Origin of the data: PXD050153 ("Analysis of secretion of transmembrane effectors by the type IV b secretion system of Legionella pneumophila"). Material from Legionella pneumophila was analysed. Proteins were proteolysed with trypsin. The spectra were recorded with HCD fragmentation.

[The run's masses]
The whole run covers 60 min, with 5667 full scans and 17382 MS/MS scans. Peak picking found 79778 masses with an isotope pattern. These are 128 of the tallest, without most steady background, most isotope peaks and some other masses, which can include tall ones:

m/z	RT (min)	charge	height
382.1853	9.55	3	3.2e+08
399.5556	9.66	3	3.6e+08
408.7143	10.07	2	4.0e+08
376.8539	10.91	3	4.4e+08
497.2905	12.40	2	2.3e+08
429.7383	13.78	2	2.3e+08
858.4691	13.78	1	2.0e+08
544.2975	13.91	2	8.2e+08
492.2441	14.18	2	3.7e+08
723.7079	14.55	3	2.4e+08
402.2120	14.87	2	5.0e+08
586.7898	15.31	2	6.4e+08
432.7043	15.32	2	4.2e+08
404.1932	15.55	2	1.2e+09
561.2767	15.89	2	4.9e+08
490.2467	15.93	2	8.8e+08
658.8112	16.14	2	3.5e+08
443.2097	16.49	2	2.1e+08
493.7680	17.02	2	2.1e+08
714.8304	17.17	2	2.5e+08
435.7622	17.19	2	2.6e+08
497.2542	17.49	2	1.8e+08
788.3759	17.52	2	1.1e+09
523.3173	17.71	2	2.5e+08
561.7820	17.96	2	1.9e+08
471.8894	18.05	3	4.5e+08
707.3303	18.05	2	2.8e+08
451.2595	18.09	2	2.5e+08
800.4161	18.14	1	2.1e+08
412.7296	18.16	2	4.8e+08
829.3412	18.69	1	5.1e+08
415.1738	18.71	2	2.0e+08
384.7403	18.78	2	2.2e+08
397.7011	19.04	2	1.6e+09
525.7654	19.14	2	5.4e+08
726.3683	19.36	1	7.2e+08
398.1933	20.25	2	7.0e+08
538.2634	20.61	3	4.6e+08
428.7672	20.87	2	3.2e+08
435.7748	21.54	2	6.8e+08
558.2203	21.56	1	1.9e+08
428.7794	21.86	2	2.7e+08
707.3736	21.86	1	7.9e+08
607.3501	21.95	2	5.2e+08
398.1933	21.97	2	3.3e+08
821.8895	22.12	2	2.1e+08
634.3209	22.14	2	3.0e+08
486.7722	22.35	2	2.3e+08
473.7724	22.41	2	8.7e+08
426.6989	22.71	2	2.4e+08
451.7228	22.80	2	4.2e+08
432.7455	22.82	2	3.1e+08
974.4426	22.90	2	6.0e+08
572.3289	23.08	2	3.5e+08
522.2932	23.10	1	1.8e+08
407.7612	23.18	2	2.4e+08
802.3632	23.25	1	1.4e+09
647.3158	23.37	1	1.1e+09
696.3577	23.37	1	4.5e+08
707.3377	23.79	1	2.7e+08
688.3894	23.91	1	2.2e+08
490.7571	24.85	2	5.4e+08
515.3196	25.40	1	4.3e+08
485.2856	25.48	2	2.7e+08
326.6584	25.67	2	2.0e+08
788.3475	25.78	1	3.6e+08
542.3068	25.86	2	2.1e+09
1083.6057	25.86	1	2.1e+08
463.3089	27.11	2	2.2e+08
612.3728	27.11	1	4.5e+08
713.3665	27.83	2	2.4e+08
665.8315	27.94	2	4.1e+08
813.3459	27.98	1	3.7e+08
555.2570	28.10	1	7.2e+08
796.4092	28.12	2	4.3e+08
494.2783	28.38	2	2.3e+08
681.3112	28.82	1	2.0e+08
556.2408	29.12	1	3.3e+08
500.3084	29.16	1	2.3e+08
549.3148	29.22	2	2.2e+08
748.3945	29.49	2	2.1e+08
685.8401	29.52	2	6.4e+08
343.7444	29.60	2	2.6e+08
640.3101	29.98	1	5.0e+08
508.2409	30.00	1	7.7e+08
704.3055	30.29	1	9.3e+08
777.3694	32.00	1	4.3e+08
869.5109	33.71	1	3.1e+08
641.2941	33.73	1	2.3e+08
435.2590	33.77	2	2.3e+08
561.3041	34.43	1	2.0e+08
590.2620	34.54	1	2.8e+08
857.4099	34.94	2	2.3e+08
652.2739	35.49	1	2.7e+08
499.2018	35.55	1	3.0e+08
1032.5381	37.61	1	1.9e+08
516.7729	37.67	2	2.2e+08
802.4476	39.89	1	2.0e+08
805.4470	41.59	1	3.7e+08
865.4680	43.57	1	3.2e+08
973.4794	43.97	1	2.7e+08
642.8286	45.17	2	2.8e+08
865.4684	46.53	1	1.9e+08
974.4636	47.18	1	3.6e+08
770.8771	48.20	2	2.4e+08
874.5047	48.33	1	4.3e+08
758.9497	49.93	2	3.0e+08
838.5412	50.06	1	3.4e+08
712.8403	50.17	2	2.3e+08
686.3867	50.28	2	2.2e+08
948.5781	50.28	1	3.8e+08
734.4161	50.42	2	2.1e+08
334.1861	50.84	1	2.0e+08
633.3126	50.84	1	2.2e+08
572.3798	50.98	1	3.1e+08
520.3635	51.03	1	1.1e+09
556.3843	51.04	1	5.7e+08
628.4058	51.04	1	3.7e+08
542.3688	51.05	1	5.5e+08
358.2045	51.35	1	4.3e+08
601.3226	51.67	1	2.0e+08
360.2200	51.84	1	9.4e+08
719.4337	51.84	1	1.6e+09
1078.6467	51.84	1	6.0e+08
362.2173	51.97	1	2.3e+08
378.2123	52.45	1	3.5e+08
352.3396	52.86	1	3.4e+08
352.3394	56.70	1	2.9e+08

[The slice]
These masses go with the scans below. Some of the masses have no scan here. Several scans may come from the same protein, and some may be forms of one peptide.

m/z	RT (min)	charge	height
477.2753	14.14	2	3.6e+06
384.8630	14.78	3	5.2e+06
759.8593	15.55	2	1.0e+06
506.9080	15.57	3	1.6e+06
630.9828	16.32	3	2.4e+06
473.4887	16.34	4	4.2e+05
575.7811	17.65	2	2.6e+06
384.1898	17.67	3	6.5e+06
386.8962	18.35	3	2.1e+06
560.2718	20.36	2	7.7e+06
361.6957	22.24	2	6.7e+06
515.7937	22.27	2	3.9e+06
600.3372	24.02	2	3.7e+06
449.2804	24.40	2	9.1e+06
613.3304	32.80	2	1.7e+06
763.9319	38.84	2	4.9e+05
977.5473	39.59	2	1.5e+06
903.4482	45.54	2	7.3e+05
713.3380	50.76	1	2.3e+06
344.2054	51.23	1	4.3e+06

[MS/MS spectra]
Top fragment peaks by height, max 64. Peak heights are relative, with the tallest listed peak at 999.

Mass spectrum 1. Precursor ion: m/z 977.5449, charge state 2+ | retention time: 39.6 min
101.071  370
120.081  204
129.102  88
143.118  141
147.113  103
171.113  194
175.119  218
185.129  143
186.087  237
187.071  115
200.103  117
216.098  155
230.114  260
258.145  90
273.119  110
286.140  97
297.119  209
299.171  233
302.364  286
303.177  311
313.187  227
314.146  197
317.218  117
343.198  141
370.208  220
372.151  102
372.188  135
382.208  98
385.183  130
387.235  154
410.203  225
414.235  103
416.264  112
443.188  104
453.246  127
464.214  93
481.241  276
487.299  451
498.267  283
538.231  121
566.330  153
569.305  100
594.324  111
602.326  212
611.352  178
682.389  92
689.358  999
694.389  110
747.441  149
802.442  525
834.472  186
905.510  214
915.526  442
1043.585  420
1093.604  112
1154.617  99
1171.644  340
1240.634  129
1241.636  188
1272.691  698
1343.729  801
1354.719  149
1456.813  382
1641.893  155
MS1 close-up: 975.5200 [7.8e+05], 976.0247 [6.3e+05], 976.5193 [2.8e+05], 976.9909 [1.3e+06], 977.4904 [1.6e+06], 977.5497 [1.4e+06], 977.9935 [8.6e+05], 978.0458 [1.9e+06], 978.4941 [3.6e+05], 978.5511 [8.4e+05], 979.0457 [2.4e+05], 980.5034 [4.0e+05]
Best match: IAQGQLATQQLISDAIQR
How sure: 99%
From: DNA recombination protein RmuC (C3928_05485, A0A2S6F228)
Ions assigned:
689.358 y6
1343.729 y12
1272.691 y11
802.442 y7
487.299 y4
915.526 y8
1043.585 y9
1456.813 y13
101.071 Q immonium
1171.644 y10
303.177 y2
498.267 b5
481.241 b5-NH3
230.114 TQ internal
186.087 QG internal
299.171 GQL internal
313.187 b3
370.208 b4
175.119 y1
602.326 y5
314.146 QGQ internal
611.352 b6
1641.893 y15
185.129 b2
385.183 AQGQ internal
200.103 AQ internal
187.071 DA internal
416.264 y3
594.324 b6-NH3
414.235 QLAT internal
1154.617 y10-NH3
682.389 b7

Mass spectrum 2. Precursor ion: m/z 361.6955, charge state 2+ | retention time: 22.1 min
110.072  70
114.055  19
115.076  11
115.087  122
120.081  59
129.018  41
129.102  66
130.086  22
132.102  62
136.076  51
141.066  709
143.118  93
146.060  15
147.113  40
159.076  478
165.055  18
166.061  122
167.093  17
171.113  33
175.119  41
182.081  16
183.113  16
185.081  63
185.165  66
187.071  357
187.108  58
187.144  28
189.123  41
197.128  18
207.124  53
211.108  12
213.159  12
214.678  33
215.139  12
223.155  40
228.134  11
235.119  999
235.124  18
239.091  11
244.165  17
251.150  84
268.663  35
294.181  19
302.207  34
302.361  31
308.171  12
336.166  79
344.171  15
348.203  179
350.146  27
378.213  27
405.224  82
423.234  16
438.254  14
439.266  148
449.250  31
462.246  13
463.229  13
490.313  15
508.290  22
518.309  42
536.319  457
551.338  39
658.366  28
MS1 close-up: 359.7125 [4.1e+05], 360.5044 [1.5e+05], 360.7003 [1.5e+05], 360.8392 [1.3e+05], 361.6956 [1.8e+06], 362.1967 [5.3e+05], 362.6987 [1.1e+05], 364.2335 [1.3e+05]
Best match: none found

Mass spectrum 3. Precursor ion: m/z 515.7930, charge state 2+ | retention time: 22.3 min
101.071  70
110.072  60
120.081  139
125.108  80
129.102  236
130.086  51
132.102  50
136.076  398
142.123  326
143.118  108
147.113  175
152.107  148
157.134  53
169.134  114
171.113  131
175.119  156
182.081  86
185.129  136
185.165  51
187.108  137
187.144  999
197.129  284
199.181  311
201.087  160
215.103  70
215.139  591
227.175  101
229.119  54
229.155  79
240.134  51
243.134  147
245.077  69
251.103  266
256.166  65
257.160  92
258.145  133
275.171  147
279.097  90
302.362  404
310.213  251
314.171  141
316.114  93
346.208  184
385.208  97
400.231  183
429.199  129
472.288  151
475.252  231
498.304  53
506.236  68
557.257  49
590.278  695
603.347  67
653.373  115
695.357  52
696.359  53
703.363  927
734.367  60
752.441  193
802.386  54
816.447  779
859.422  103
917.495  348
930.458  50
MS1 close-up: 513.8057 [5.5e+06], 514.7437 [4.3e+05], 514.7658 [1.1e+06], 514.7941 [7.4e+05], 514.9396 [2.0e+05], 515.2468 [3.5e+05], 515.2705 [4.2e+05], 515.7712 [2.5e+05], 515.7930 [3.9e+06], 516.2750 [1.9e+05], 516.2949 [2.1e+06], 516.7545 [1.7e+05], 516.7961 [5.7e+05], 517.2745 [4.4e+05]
Best match: LTIIDEAQK
How sure: 99%
From: DNA recombination protein RmuC (C3928_05485, A0A2S6F228)
Ions assigned:
187.144 a2
703.363 y6
816.447 y7
590.278 y5
215.139 b2
917.495 y8
199.181 II-CO internal
197.129 b2-H2O
310.213 b3-H2O
129.102 y1-H2O
475.252 y4
346.208 y3
147.113 y1
201.087 EA internal
275.171 y2
258.145 y2-NH3
429.199 IDEA internal
227.175 II internal
316.114 DEA internal
257.160 y2-H2O
101.071 Q immonium
245.077 DE internal
229.119 ID internal
130.086 y1-NH3

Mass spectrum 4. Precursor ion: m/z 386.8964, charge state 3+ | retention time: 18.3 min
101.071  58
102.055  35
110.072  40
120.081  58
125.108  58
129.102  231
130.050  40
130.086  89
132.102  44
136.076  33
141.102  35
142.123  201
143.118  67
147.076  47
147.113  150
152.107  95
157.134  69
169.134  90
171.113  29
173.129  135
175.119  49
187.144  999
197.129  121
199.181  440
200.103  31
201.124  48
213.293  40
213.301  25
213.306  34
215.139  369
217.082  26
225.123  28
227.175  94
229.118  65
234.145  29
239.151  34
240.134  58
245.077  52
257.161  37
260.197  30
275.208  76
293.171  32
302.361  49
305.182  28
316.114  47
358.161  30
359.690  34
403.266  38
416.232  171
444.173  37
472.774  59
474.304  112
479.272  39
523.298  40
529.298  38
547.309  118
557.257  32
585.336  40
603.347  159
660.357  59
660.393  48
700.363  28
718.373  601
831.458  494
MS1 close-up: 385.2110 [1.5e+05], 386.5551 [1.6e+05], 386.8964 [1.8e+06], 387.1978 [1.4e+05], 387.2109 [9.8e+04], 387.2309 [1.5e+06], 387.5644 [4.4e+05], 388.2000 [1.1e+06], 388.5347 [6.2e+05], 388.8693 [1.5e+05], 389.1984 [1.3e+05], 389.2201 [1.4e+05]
Compared with scan 3, this peptide measures about 128.10 Da heavier. The peaks in common include scan 3's b2 and y1. Moved by the same mass: scan 3's y2 to 403.266 (y3 here), y3 to 474.304 (y4 here), y4 to 603.347 (y5 here), y5 to 718.373 (y6 here), y6 to 831.458 (y7 here).
Best match: LTIIDEAQKK
How sure: 99%
From: DNA recombination protein RmuC (C3928_05485, A0A2S6F228)
Ions assigned:
187.144 a2
718.373 y6
831.458 y7
199.181 II-CO internal
215.139 b2
129.102 y1-H2O
416.232 y7²⁺
603.347 y5
147.113 y1
197.129 b2-H2O
474.304 y4
227.175 II internal
130.086 y1-NH3
275.208 y2
229.118 ID internal
472.774 y8²⁺
101.071 Q immonium
245.077 DE internal
201.124 ID-CO internal
316.114 DEA internal
585.336 y5-H2O
523.298 y9²⁺
403.266 y3
444.173 DEAQ internal
257.161 QK internal
102.055 E immonium
359.690 y6²⁺
293.171 y5-H2O²⁺
200.103 AQ internal
358.161 IDE internal
700.363 y6-H2O
217.082 DE-CO internal

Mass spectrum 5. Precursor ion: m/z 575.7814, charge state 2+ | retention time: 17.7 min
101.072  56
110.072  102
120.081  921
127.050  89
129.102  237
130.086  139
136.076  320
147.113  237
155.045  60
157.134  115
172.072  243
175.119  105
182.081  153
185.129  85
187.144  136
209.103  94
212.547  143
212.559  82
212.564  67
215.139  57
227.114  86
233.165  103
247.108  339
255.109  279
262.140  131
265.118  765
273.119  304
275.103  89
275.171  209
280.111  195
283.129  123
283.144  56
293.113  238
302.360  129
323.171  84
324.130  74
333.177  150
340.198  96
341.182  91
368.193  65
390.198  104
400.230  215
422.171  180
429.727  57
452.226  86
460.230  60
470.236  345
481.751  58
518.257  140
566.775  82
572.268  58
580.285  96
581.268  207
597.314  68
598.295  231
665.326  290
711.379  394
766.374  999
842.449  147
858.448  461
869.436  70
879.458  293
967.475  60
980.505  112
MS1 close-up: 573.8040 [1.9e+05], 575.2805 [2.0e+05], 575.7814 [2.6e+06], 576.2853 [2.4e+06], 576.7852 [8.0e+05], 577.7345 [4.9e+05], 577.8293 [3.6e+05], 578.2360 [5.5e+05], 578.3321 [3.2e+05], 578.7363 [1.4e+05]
Best match: EYFLQHADK
How sure: 99%
From: 2-oxoglutarate dehydrogenase E1 component (JBJ86_08275, A0AAN5PGQ1)
Ions assigned:
120.081 F immonium
265.118 a2
858.448 y7
711.379 y6
470.236 y4
136.076 Y immonium
293.113 b2
129.102 y1-H2O
147.113 y1
598.295 y5
581.268 y5-NH3
422.171 b3-H2O
333.177 y3
130.086 y1-NH3
262.140 y2
110.072 H immonium
580.285 y5-H2O
209.103 HA internal
275.103 b2-H2O
452.226 y4-H2O
566.775 prec-H2O²⁺
324.130 HAD internal
429.727 y7²⁺
101.072 Q immonium

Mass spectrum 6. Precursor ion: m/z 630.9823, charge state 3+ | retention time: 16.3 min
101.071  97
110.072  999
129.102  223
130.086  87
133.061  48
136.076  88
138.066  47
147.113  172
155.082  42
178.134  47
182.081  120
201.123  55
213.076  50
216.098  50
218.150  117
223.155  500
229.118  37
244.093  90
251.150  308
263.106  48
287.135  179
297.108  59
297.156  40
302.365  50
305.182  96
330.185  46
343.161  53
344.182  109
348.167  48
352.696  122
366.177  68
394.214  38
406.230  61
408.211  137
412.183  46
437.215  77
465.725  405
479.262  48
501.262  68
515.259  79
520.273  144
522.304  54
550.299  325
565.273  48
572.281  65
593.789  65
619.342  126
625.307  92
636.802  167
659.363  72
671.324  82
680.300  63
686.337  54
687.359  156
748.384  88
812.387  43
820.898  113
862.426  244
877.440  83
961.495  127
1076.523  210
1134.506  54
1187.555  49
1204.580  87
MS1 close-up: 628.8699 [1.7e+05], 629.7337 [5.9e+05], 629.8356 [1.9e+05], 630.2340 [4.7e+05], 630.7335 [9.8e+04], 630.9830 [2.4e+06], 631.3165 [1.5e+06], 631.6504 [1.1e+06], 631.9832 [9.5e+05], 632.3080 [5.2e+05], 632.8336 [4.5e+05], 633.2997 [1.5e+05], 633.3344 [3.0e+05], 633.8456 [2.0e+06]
Best match: HIDLAHQDVNEVNTSAK
How sure: 99%
From: DNA recombination protein RmuC (C3928_05485, A0A2S6F228)
Ions assigned:
110.072 H immonium
223.155 a2
465.725 b8²⁺
550.299 b5
251.150 b2
862.426 y8
129.102 y1-H2O
1076.523 y10
147.113 y1
636.802 b11²⁺
687.359 b6
520.273 y5
408.211 b7²⁺
961.495 y9
619.342 y6
218.150 y2
820.898 y15²⁺
344.182 b6²⁺
101.071 Q immonium
305.182 y3
625.307 prec-NH3³⁺
244.093 QD internal
748.384 y7
130.086 y1-NH3
1204.580 y11
877.440 y16²⁺
671.324 y12²⁺
515.259 b9²⁺
437.215 DLAH internal
659.363 a6
366.177 b3
572.281 b10²⁺
593.789 y11-H2O²⁺
406.230 y4
201.123 y2-NH3
522.304 a5
686.337 b12²⁺
343.161 QDV internal
216.098 NT internal
1187.555 y11-NH3
479.262 b4
348.167 b3-H2O
812.387 y15-NH3²⁺
229.118 ID internal

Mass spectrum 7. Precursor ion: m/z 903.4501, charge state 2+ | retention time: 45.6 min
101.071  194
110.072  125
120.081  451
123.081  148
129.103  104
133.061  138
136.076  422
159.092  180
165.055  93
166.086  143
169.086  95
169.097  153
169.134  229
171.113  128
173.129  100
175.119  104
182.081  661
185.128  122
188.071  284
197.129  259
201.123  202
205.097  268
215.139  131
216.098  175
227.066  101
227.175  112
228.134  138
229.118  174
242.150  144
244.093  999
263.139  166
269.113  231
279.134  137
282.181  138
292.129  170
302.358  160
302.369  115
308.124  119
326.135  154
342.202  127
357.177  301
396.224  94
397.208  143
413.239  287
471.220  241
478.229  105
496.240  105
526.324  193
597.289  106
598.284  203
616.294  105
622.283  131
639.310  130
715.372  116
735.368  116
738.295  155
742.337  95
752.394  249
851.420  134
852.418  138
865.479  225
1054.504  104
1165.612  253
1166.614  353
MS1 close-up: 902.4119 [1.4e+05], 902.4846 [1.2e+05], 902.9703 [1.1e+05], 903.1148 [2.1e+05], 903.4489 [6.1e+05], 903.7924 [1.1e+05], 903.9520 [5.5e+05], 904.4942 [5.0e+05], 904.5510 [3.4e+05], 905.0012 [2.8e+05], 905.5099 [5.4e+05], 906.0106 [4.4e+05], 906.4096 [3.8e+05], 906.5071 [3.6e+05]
Best match: not identified

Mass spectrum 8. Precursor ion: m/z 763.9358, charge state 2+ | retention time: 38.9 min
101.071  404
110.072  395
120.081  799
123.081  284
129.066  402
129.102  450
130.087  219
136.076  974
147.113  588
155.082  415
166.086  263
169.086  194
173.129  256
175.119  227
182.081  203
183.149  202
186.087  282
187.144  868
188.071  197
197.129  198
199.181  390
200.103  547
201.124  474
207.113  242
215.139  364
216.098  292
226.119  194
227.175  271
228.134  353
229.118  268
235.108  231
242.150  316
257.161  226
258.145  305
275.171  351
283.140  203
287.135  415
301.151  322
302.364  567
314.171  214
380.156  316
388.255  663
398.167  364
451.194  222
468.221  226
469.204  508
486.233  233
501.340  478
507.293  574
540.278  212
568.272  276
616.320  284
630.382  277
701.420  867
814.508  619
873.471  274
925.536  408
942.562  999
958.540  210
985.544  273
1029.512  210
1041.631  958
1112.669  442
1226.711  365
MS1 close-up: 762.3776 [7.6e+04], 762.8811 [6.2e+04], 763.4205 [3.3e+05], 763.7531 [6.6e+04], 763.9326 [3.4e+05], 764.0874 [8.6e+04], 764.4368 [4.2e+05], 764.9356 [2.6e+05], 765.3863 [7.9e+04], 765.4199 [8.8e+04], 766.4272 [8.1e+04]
Best match: GAATNAVQIAEILQK
How sure: 90%
From: Aspartate-semialdehyde dehydrogenase (asd, Q5ZT63)
Ions assigned:
942.562 y8
1041.631 y9
701.420 y6
388.255 y3
814.508 y7
147.113 y1
200.103 b3
469.204 b6-NH3
501.340 y4
129.102 y1-H2O
1112.669 y10
287.135 ATN internal
925.536 y8-NH3
101.071 a2
129.066 b2
199.181 IL-CO internal
1226.711 y11
398.167 b5-NH3
228.134 VQ internal
275.171 y2
301.151 b4
242.150 QI internal
258.145 y2-NH3
216.098 TN internal
186.087 NA internal
630.382 y5
568.272 b7-NH3
227.175 IL internal
486.233 b6
468.221 b6-H2O
257.161 y2-H2O
130.087 y1-NH3
314.171 IAE internal
283.140 b4-H2O

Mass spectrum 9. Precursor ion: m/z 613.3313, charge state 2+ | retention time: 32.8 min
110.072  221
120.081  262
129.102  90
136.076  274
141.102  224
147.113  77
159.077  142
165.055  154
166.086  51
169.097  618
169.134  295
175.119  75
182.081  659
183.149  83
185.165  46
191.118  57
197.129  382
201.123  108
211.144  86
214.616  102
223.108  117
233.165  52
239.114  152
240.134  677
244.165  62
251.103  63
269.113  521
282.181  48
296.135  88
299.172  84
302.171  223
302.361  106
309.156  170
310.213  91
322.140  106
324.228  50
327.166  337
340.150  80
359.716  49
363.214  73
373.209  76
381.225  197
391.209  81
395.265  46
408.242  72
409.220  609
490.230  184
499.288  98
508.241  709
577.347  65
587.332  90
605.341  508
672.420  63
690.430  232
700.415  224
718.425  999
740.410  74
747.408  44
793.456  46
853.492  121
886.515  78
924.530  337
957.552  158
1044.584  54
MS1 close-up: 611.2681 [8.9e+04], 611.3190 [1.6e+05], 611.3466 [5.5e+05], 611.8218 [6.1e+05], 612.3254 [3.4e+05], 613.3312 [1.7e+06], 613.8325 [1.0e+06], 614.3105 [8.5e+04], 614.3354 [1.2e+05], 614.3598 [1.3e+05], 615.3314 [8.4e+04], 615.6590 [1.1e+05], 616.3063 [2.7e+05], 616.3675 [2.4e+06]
Best match: HTGIPVIPAASY
How sure: 99%
From: Lipid A biosynthesis lauroyl acyltransferase (htrB_1, A0A129KJL8)
Ions assigned:
718.425 b7
508.241 y5
240.134 PAA internal
182.081 y1
169.097 PA internal
409.220 b4
269.113 y2
605.341 b6
197.129 PV internal
327.166 PAAS internal
169.134 PV-CO internal
136.076 Y immonium
690.430 a7
141.102 PA-CO internal
700.415 b7-H2O
110.072 H immonium
381.225 a4
490.230 y5-H2O
957.552 b10
239.114 b2
159.077 TG internal
322.140 y3-H2O
310.213 IPV internal
587.332 b6-H2O
296.135 b3
211.144 IP internal
183.149 IP-CO internal
391.209 b4-H2O
340.150 y3
886.515 b9
408.242 b8²⁺
577.347 a6
251.103 y2-H2O
1044.584 b11
359.716 b7²⁺
282.181 IPA internal

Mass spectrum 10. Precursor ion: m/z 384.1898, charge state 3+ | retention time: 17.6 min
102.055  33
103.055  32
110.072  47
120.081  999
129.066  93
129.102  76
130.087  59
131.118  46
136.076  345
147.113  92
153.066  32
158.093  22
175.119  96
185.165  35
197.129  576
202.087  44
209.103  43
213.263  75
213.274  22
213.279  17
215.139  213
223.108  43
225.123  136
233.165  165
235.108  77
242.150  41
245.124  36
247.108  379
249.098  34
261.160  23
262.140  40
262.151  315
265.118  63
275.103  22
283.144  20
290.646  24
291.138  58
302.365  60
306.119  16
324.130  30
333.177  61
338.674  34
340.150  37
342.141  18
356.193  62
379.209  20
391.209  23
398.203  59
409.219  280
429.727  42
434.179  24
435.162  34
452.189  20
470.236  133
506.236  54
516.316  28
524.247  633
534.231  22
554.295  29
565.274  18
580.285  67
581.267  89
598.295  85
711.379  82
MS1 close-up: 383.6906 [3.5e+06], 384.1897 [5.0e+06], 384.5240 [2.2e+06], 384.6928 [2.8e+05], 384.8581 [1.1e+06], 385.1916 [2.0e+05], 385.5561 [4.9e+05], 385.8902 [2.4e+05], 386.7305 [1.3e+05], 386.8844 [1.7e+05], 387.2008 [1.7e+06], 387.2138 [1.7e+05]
Same neutral mass as scan 5, in a different charge state and at about the same time. Shared peaks include that scan's y1, y2, y3, y4, y5, y6 and y7²⁺.
Best match: EYFLQHADK
How sure: 99%
From: 2-oxoglutarate dehydrogenase E1 component (JBJ86_08275, A0AAN5PGQ1)
Ions assigned:
120.081 F immonium
136.076 Y immonium
470.236 y4
147.113 y1
581.267 y5-NH3
598.295 y5
711.379 y6
129.102 y1-H2O
580.285 y5-H2O
265.118 a2
356.193 y6²⁺
333.177 y3
130.087 y1-NH3
291.138 y5-NH3²⁺
110.072 H immonium
429.727 y7²⁺
262.140 y2
102.055 a1
324.130 HAD internal
290.646 y5-H2O²⁺
275.103 b2-H2O
452.189 QHAD internal
379.209 LQH internal

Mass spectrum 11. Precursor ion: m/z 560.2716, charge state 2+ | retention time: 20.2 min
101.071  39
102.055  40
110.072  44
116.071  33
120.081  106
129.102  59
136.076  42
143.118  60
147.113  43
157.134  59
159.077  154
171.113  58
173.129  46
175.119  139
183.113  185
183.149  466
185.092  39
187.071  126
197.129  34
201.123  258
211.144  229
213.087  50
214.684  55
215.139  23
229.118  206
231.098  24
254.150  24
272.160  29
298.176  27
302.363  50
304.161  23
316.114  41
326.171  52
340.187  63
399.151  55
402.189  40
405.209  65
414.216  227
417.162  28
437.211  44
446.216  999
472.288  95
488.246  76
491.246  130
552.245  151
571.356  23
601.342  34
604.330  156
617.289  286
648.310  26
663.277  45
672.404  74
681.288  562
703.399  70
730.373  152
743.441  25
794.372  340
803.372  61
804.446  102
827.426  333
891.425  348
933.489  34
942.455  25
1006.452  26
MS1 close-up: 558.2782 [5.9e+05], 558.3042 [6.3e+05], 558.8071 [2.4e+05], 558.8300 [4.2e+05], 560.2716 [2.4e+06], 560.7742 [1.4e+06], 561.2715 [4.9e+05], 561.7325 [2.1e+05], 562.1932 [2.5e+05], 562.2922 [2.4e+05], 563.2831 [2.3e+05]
Best match: LDPLEM[Oxidation]TER
How sure: 99%
From: 2-oxoglutarate dehydrogenase E1 component (JBJ86_08275, A0AAN5PGQ1)
Ions assigned:
446.216 y7²⁺
681.288 y5
183.149 PL-CO internal
891.425 y7
794.372 y6
827.426 y7-CH4SO
617.289 y5-CH4SO
201.123 a2
211.144 PL internal
414.216 y7-CH4SO²⁺
229.118 b2
730.373 y6-CH4SO
552.245 y4
175.119 y1
488.246 y4-CH4SO
405.209 y3
340.187 PLE internal
326.171 b3
213.087 DP internal
663.277 y5-H2O
437.211 y7-H2O²⁺
102.055 E immonium
185.092 DP-CO internal
298.176 a3
1006.452 y8
942.455 y8-CH4SO
231.098 TE internal
304.161 y2

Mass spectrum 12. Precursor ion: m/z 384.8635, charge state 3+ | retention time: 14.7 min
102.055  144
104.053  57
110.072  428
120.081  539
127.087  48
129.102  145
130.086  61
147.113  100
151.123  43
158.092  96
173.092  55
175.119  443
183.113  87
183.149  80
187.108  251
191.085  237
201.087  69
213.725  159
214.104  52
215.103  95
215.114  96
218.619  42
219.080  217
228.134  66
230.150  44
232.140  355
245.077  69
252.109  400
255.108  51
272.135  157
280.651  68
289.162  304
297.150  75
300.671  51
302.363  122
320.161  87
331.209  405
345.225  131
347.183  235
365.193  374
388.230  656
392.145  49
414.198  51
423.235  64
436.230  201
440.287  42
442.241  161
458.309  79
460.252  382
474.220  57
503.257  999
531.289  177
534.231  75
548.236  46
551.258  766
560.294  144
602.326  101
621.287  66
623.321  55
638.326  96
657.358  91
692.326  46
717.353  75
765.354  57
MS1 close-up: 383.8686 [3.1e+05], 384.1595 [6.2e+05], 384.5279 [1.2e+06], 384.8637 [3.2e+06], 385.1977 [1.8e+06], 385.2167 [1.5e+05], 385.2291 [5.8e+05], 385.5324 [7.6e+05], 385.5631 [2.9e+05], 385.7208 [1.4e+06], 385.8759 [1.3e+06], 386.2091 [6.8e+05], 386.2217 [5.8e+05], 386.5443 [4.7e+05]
Best match: HNLADVDVNR
How sure: 99%
From: 2-oxoglutarate dehydrogenase E1 component (JBJ86_08275, A0AAN5PGQ1)
Ions assigned:
503.257 y4
551.258 b5
388.230 y3
175.119 y1
110.072 H immonium
252.109 b2
365.193 b3
289.162 y2
187.108 DV-CO internal
347.183 b3-H2O
436.230 b4
272.135 y2-NH3
602.326 y5
158.092 y1-NH3
215.103 DV internal
534.231 b5-NH3
717.353 y6
228.134 NL internal
765.354 b7
414.198 NLAD internal
218.619 b4²⁺

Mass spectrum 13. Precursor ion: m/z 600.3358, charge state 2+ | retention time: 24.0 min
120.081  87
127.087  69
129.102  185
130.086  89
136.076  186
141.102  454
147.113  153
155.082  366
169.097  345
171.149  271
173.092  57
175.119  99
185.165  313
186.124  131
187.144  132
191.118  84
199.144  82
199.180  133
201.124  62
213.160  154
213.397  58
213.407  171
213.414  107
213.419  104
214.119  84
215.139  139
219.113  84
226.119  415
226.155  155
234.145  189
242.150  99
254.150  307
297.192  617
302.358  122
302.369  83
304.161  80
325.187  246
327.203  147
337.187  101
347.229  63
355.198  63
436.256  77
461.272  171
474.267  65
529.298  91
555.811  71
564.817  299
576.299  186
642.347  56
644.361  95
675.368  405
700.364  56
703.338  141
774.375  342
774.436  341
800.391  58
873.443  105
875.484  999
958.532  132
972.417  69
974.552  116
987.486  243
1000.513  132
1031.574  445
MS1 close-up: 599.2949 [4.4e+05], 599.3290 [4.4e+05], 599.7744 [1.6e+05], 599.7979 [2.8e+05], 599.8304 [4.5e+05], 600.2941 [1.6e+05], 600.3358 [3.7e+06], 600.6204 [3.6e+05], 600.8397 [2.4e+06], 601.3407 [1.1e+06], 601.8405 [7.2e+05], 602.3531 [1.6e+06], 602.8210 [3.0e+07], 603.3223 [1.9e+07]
Best match: APGVTVVDNLSK
How sure: 99%
From: Aspartate-semialdehyde dehydrogenase (asd, Q5ZT63)
Ions assigned:
875.484 y8
297.192 a4
141.102 a2
1031.574 y10
226.119 b3
675.368 y6
155.082 PG internal
169.097 b2
774.436 y7
254.150 PGV internal
564.817 y11²⁺
171.149 VV-CO internal
325.187 b4
234.145 y2
576.299 y5
129.102 y1-H2O
461.272 y4
147.113 y1
974.552 y9
130.086 y1-NH3
199.144 VV internal
555.811 y11-H2O²⁺
127.087 PG-CO internal
347.229 y3
355.198 PGVT internal
201.124 VT internal

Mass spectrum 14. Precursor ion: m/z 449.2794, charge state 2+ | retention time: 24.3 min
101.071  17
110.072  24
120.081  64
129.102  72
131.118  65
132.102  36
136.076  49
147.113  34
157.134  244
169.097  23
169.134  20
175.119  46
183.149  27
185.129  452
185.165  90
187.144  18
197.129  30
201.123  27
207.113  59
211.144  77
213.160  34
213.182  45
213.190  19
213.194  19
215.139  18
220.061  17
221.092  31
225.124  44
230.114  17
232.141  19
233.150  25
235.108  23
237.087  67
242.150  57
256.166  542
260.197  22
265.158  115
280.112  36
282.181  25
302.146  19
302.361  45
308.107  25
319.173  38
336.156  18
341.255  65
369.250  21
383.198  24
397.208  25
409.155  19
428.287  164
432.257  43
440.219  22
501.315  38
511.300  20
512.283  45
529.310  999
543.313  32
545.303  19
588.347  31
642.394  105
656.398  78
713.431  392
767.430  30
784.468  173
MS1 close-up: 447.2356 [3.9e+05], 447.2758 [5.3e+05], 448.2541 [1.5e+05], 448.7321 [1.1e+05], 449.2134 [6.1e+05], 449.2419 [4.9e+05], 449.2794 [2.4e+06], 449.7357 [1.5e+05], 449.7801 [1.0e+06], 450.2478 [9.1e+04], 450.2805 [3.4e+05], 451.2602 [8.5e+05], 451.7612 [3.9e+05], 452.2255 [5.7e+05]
Best match: no peptide assigned

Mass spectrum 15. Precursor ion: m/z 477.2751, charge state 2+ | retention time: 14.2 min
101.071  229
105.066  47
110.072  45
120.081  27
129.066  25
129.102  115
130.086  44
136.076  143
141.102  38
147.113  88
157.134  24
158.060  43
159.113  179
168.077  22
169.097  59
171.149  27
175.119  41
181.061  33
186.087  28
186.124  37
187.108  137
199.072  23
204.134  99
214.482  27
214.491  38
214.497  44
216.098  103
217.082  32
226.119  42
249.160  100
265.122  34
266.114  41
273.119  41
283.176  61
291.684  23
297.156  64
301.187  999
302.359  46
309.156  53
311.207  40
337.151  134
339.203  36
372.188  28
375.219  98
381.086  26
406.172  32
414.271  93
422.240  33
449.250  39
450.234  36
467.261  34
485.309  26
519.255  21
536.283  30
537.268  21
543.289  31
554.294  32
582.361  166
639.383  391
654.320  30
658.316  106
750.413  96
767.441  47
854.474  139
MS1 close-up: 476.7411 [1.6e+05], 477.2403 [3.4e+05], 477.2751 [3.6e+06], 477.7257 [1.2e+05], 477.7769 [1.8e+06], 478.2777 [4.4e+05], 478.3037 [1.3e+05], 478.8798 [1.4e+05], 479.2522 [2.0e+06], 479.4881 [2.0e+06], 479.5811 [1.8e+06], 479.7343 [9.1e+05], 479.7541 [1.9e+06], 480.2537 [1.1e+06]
Best match: VSQGPALPGK
How sure: 99%
From: DNA topoisomerase 4 subunit B (parE, A0A378KG45)
Ions assigned:
301.187 y3
639.383 y7
101.071 Q immonium
159.113 a2
582.361 y6
854.474 y9
187.108 b2
129.102 y1-H2O
216.098 SQ internal
204.134 y2
750.413 b8
414.271 y4
147.113 y1
297.156 b3-H2O
283.176 y3-H2O
169.097 b2-H2O
767.441 y8
130.086 y1-NH3
226.119 GPA internal
273.119 SQG internal
186.124 y2-H2O
339.203 GPAL internal
372.188 b4
186.087 QG internal
485.309 y5
291.684 y6²⁺

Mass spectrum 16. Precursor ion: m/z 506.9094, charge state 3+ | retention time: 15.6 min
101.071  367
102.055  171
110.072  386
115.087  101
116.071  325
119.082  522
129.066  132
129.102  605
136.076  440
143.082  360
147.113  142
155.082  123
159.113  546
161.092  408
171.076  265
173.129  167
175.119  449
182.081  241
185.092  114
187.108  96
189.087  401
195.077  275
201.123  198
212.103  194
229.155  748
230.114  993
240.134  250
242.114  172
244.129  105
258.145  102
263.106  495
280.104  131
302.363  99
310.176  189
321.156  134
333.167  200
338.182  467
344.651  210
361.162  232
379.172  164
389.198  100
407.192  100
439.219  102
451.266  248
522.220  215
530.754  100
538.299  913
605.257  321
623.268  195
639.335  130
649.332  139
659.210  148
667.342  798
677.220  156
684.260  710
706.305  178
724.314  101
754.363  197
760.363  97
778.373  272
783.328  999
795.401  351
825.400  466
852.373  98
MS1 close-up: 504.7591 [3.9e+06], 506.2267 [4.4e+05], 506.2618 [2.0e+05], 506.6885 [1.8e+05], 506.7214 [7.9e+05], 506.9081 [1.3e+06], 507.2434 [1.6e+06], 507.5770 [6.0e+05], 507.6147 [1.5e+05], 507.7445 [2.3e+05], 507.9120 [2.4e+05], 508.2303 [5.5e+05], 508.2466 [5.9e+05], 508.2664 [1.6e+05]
Best match: KDYDTTQESLYR
How sure: 99%
From: Lipid A biosynthesis lauroyl acyltransferase (htrB_1, A0A129KJL8)
Ions assigned:
538.299 y4
667.342 y5
338.182 y2
175.119 y1
136.076 Y immonium
101.071 Q immonium
795.401 y6
605.257 b5-H2O
778.373 y6-NH3
451.266 y3
522.220 b4
623.268 b5
706.305 b6-H2O
102.055 E immonium
649.332 y5-H2O
321.156 y2-NH3
244.129 b2
724.314 b6
407.192 b3
389.198 y6-H2O²⁺
852.373 b7

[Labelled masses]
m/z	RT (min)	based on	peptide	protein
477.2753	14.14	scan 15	VSQGPALPGK	parE
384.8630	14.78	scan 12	HNLADVDVNR	2-oxoglutarate dehydrogenase E1 component (A0AAN5PGQ1)
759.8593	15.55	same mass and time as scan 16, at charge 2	KDYDTTQESLYR	Lipid A biosynthesis lauroyl acyltransferase (A0A129KJL8)
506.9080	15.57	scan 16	KDYDTTQESLYR	Lipid A biosynthesis lauroyl acyltransferase (A0A129KJL8)
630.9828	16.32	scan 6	HIDLAHQDVNEVNTSAK	DNA recombination protein RmuC (A0A2S6F228)
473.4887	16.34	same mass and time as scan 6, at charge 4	HIDLAHQDVNEVNTSAK	DNA recombination protein RmuC (A0A2S6F228)
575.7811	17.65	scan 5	EYFLQHADK	2-oxoglutarate dehydrogenase E1 component (A0AAN5PGQ1)
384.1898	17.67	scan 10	EYFLQHADK	2-oxoglutarate dehydrogenase E1 component (A0AAN5PGQ1)
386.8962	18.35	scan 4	LTIIDEAQKK	DNA recombination protein RmuC (A0A2S6F228)
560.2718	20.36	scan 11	LDPLEM[Oxidation]TER	2-oxoglutarate dehydrogenase E1 component (A0AAN5PGQ1)
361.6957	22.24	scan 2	no label	-
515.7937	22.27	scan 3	LTIIDEAQK	DNA recombination protein RmuC (A0A2S6F228)
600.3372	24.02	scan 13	APGVTVVDNLSK	asd
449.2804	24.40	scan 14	no label	-
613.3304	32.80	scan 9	HTGIPVIPAASY	Lipid A biosynthesis lauroyl acyltransferase (A0A129KJL8)
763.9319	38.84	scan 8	GAATNAVQIAEILQK	asd
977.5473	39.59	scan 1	IAQGQLATQQLISDAIQR	DNA recombination protein RmuC (A0A2S6F228)
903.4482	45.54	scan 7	no label	-
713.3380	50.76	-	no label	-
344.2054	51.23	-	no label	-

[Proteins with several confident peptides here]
- Scans 1, 3, 4 and 6: 4 peptides of DNA recombination protein RmuC (C3928_05485, A0A2S6F228). These scans cover residues 75-92, 156-165 and 372-388 of its 420 residues.
- Scans 5, 10, 11 and 12: 3 peptides of 2-oxoglutarate dehydrogenase E1 component (JBJ86_08275, A0AAN5PGQ1). These scans cover residues 73-81, 114-122 and 133-142 of its 944 residues.
- Scans 8 and 13: 2 peptides of Aspartate-semialdehyde dehydrogenase (asd, Q5ZT63). These scans cover residues 269-280 and 323-337 of its 340 residues.
- Scans 9 and 16: 2 peptides of Lipid A biosynthesis lauroyl acyltransferase (htrB_1, A0A129KJL8). These scans cover residues 211-222 and 240-251 of its 281 residues.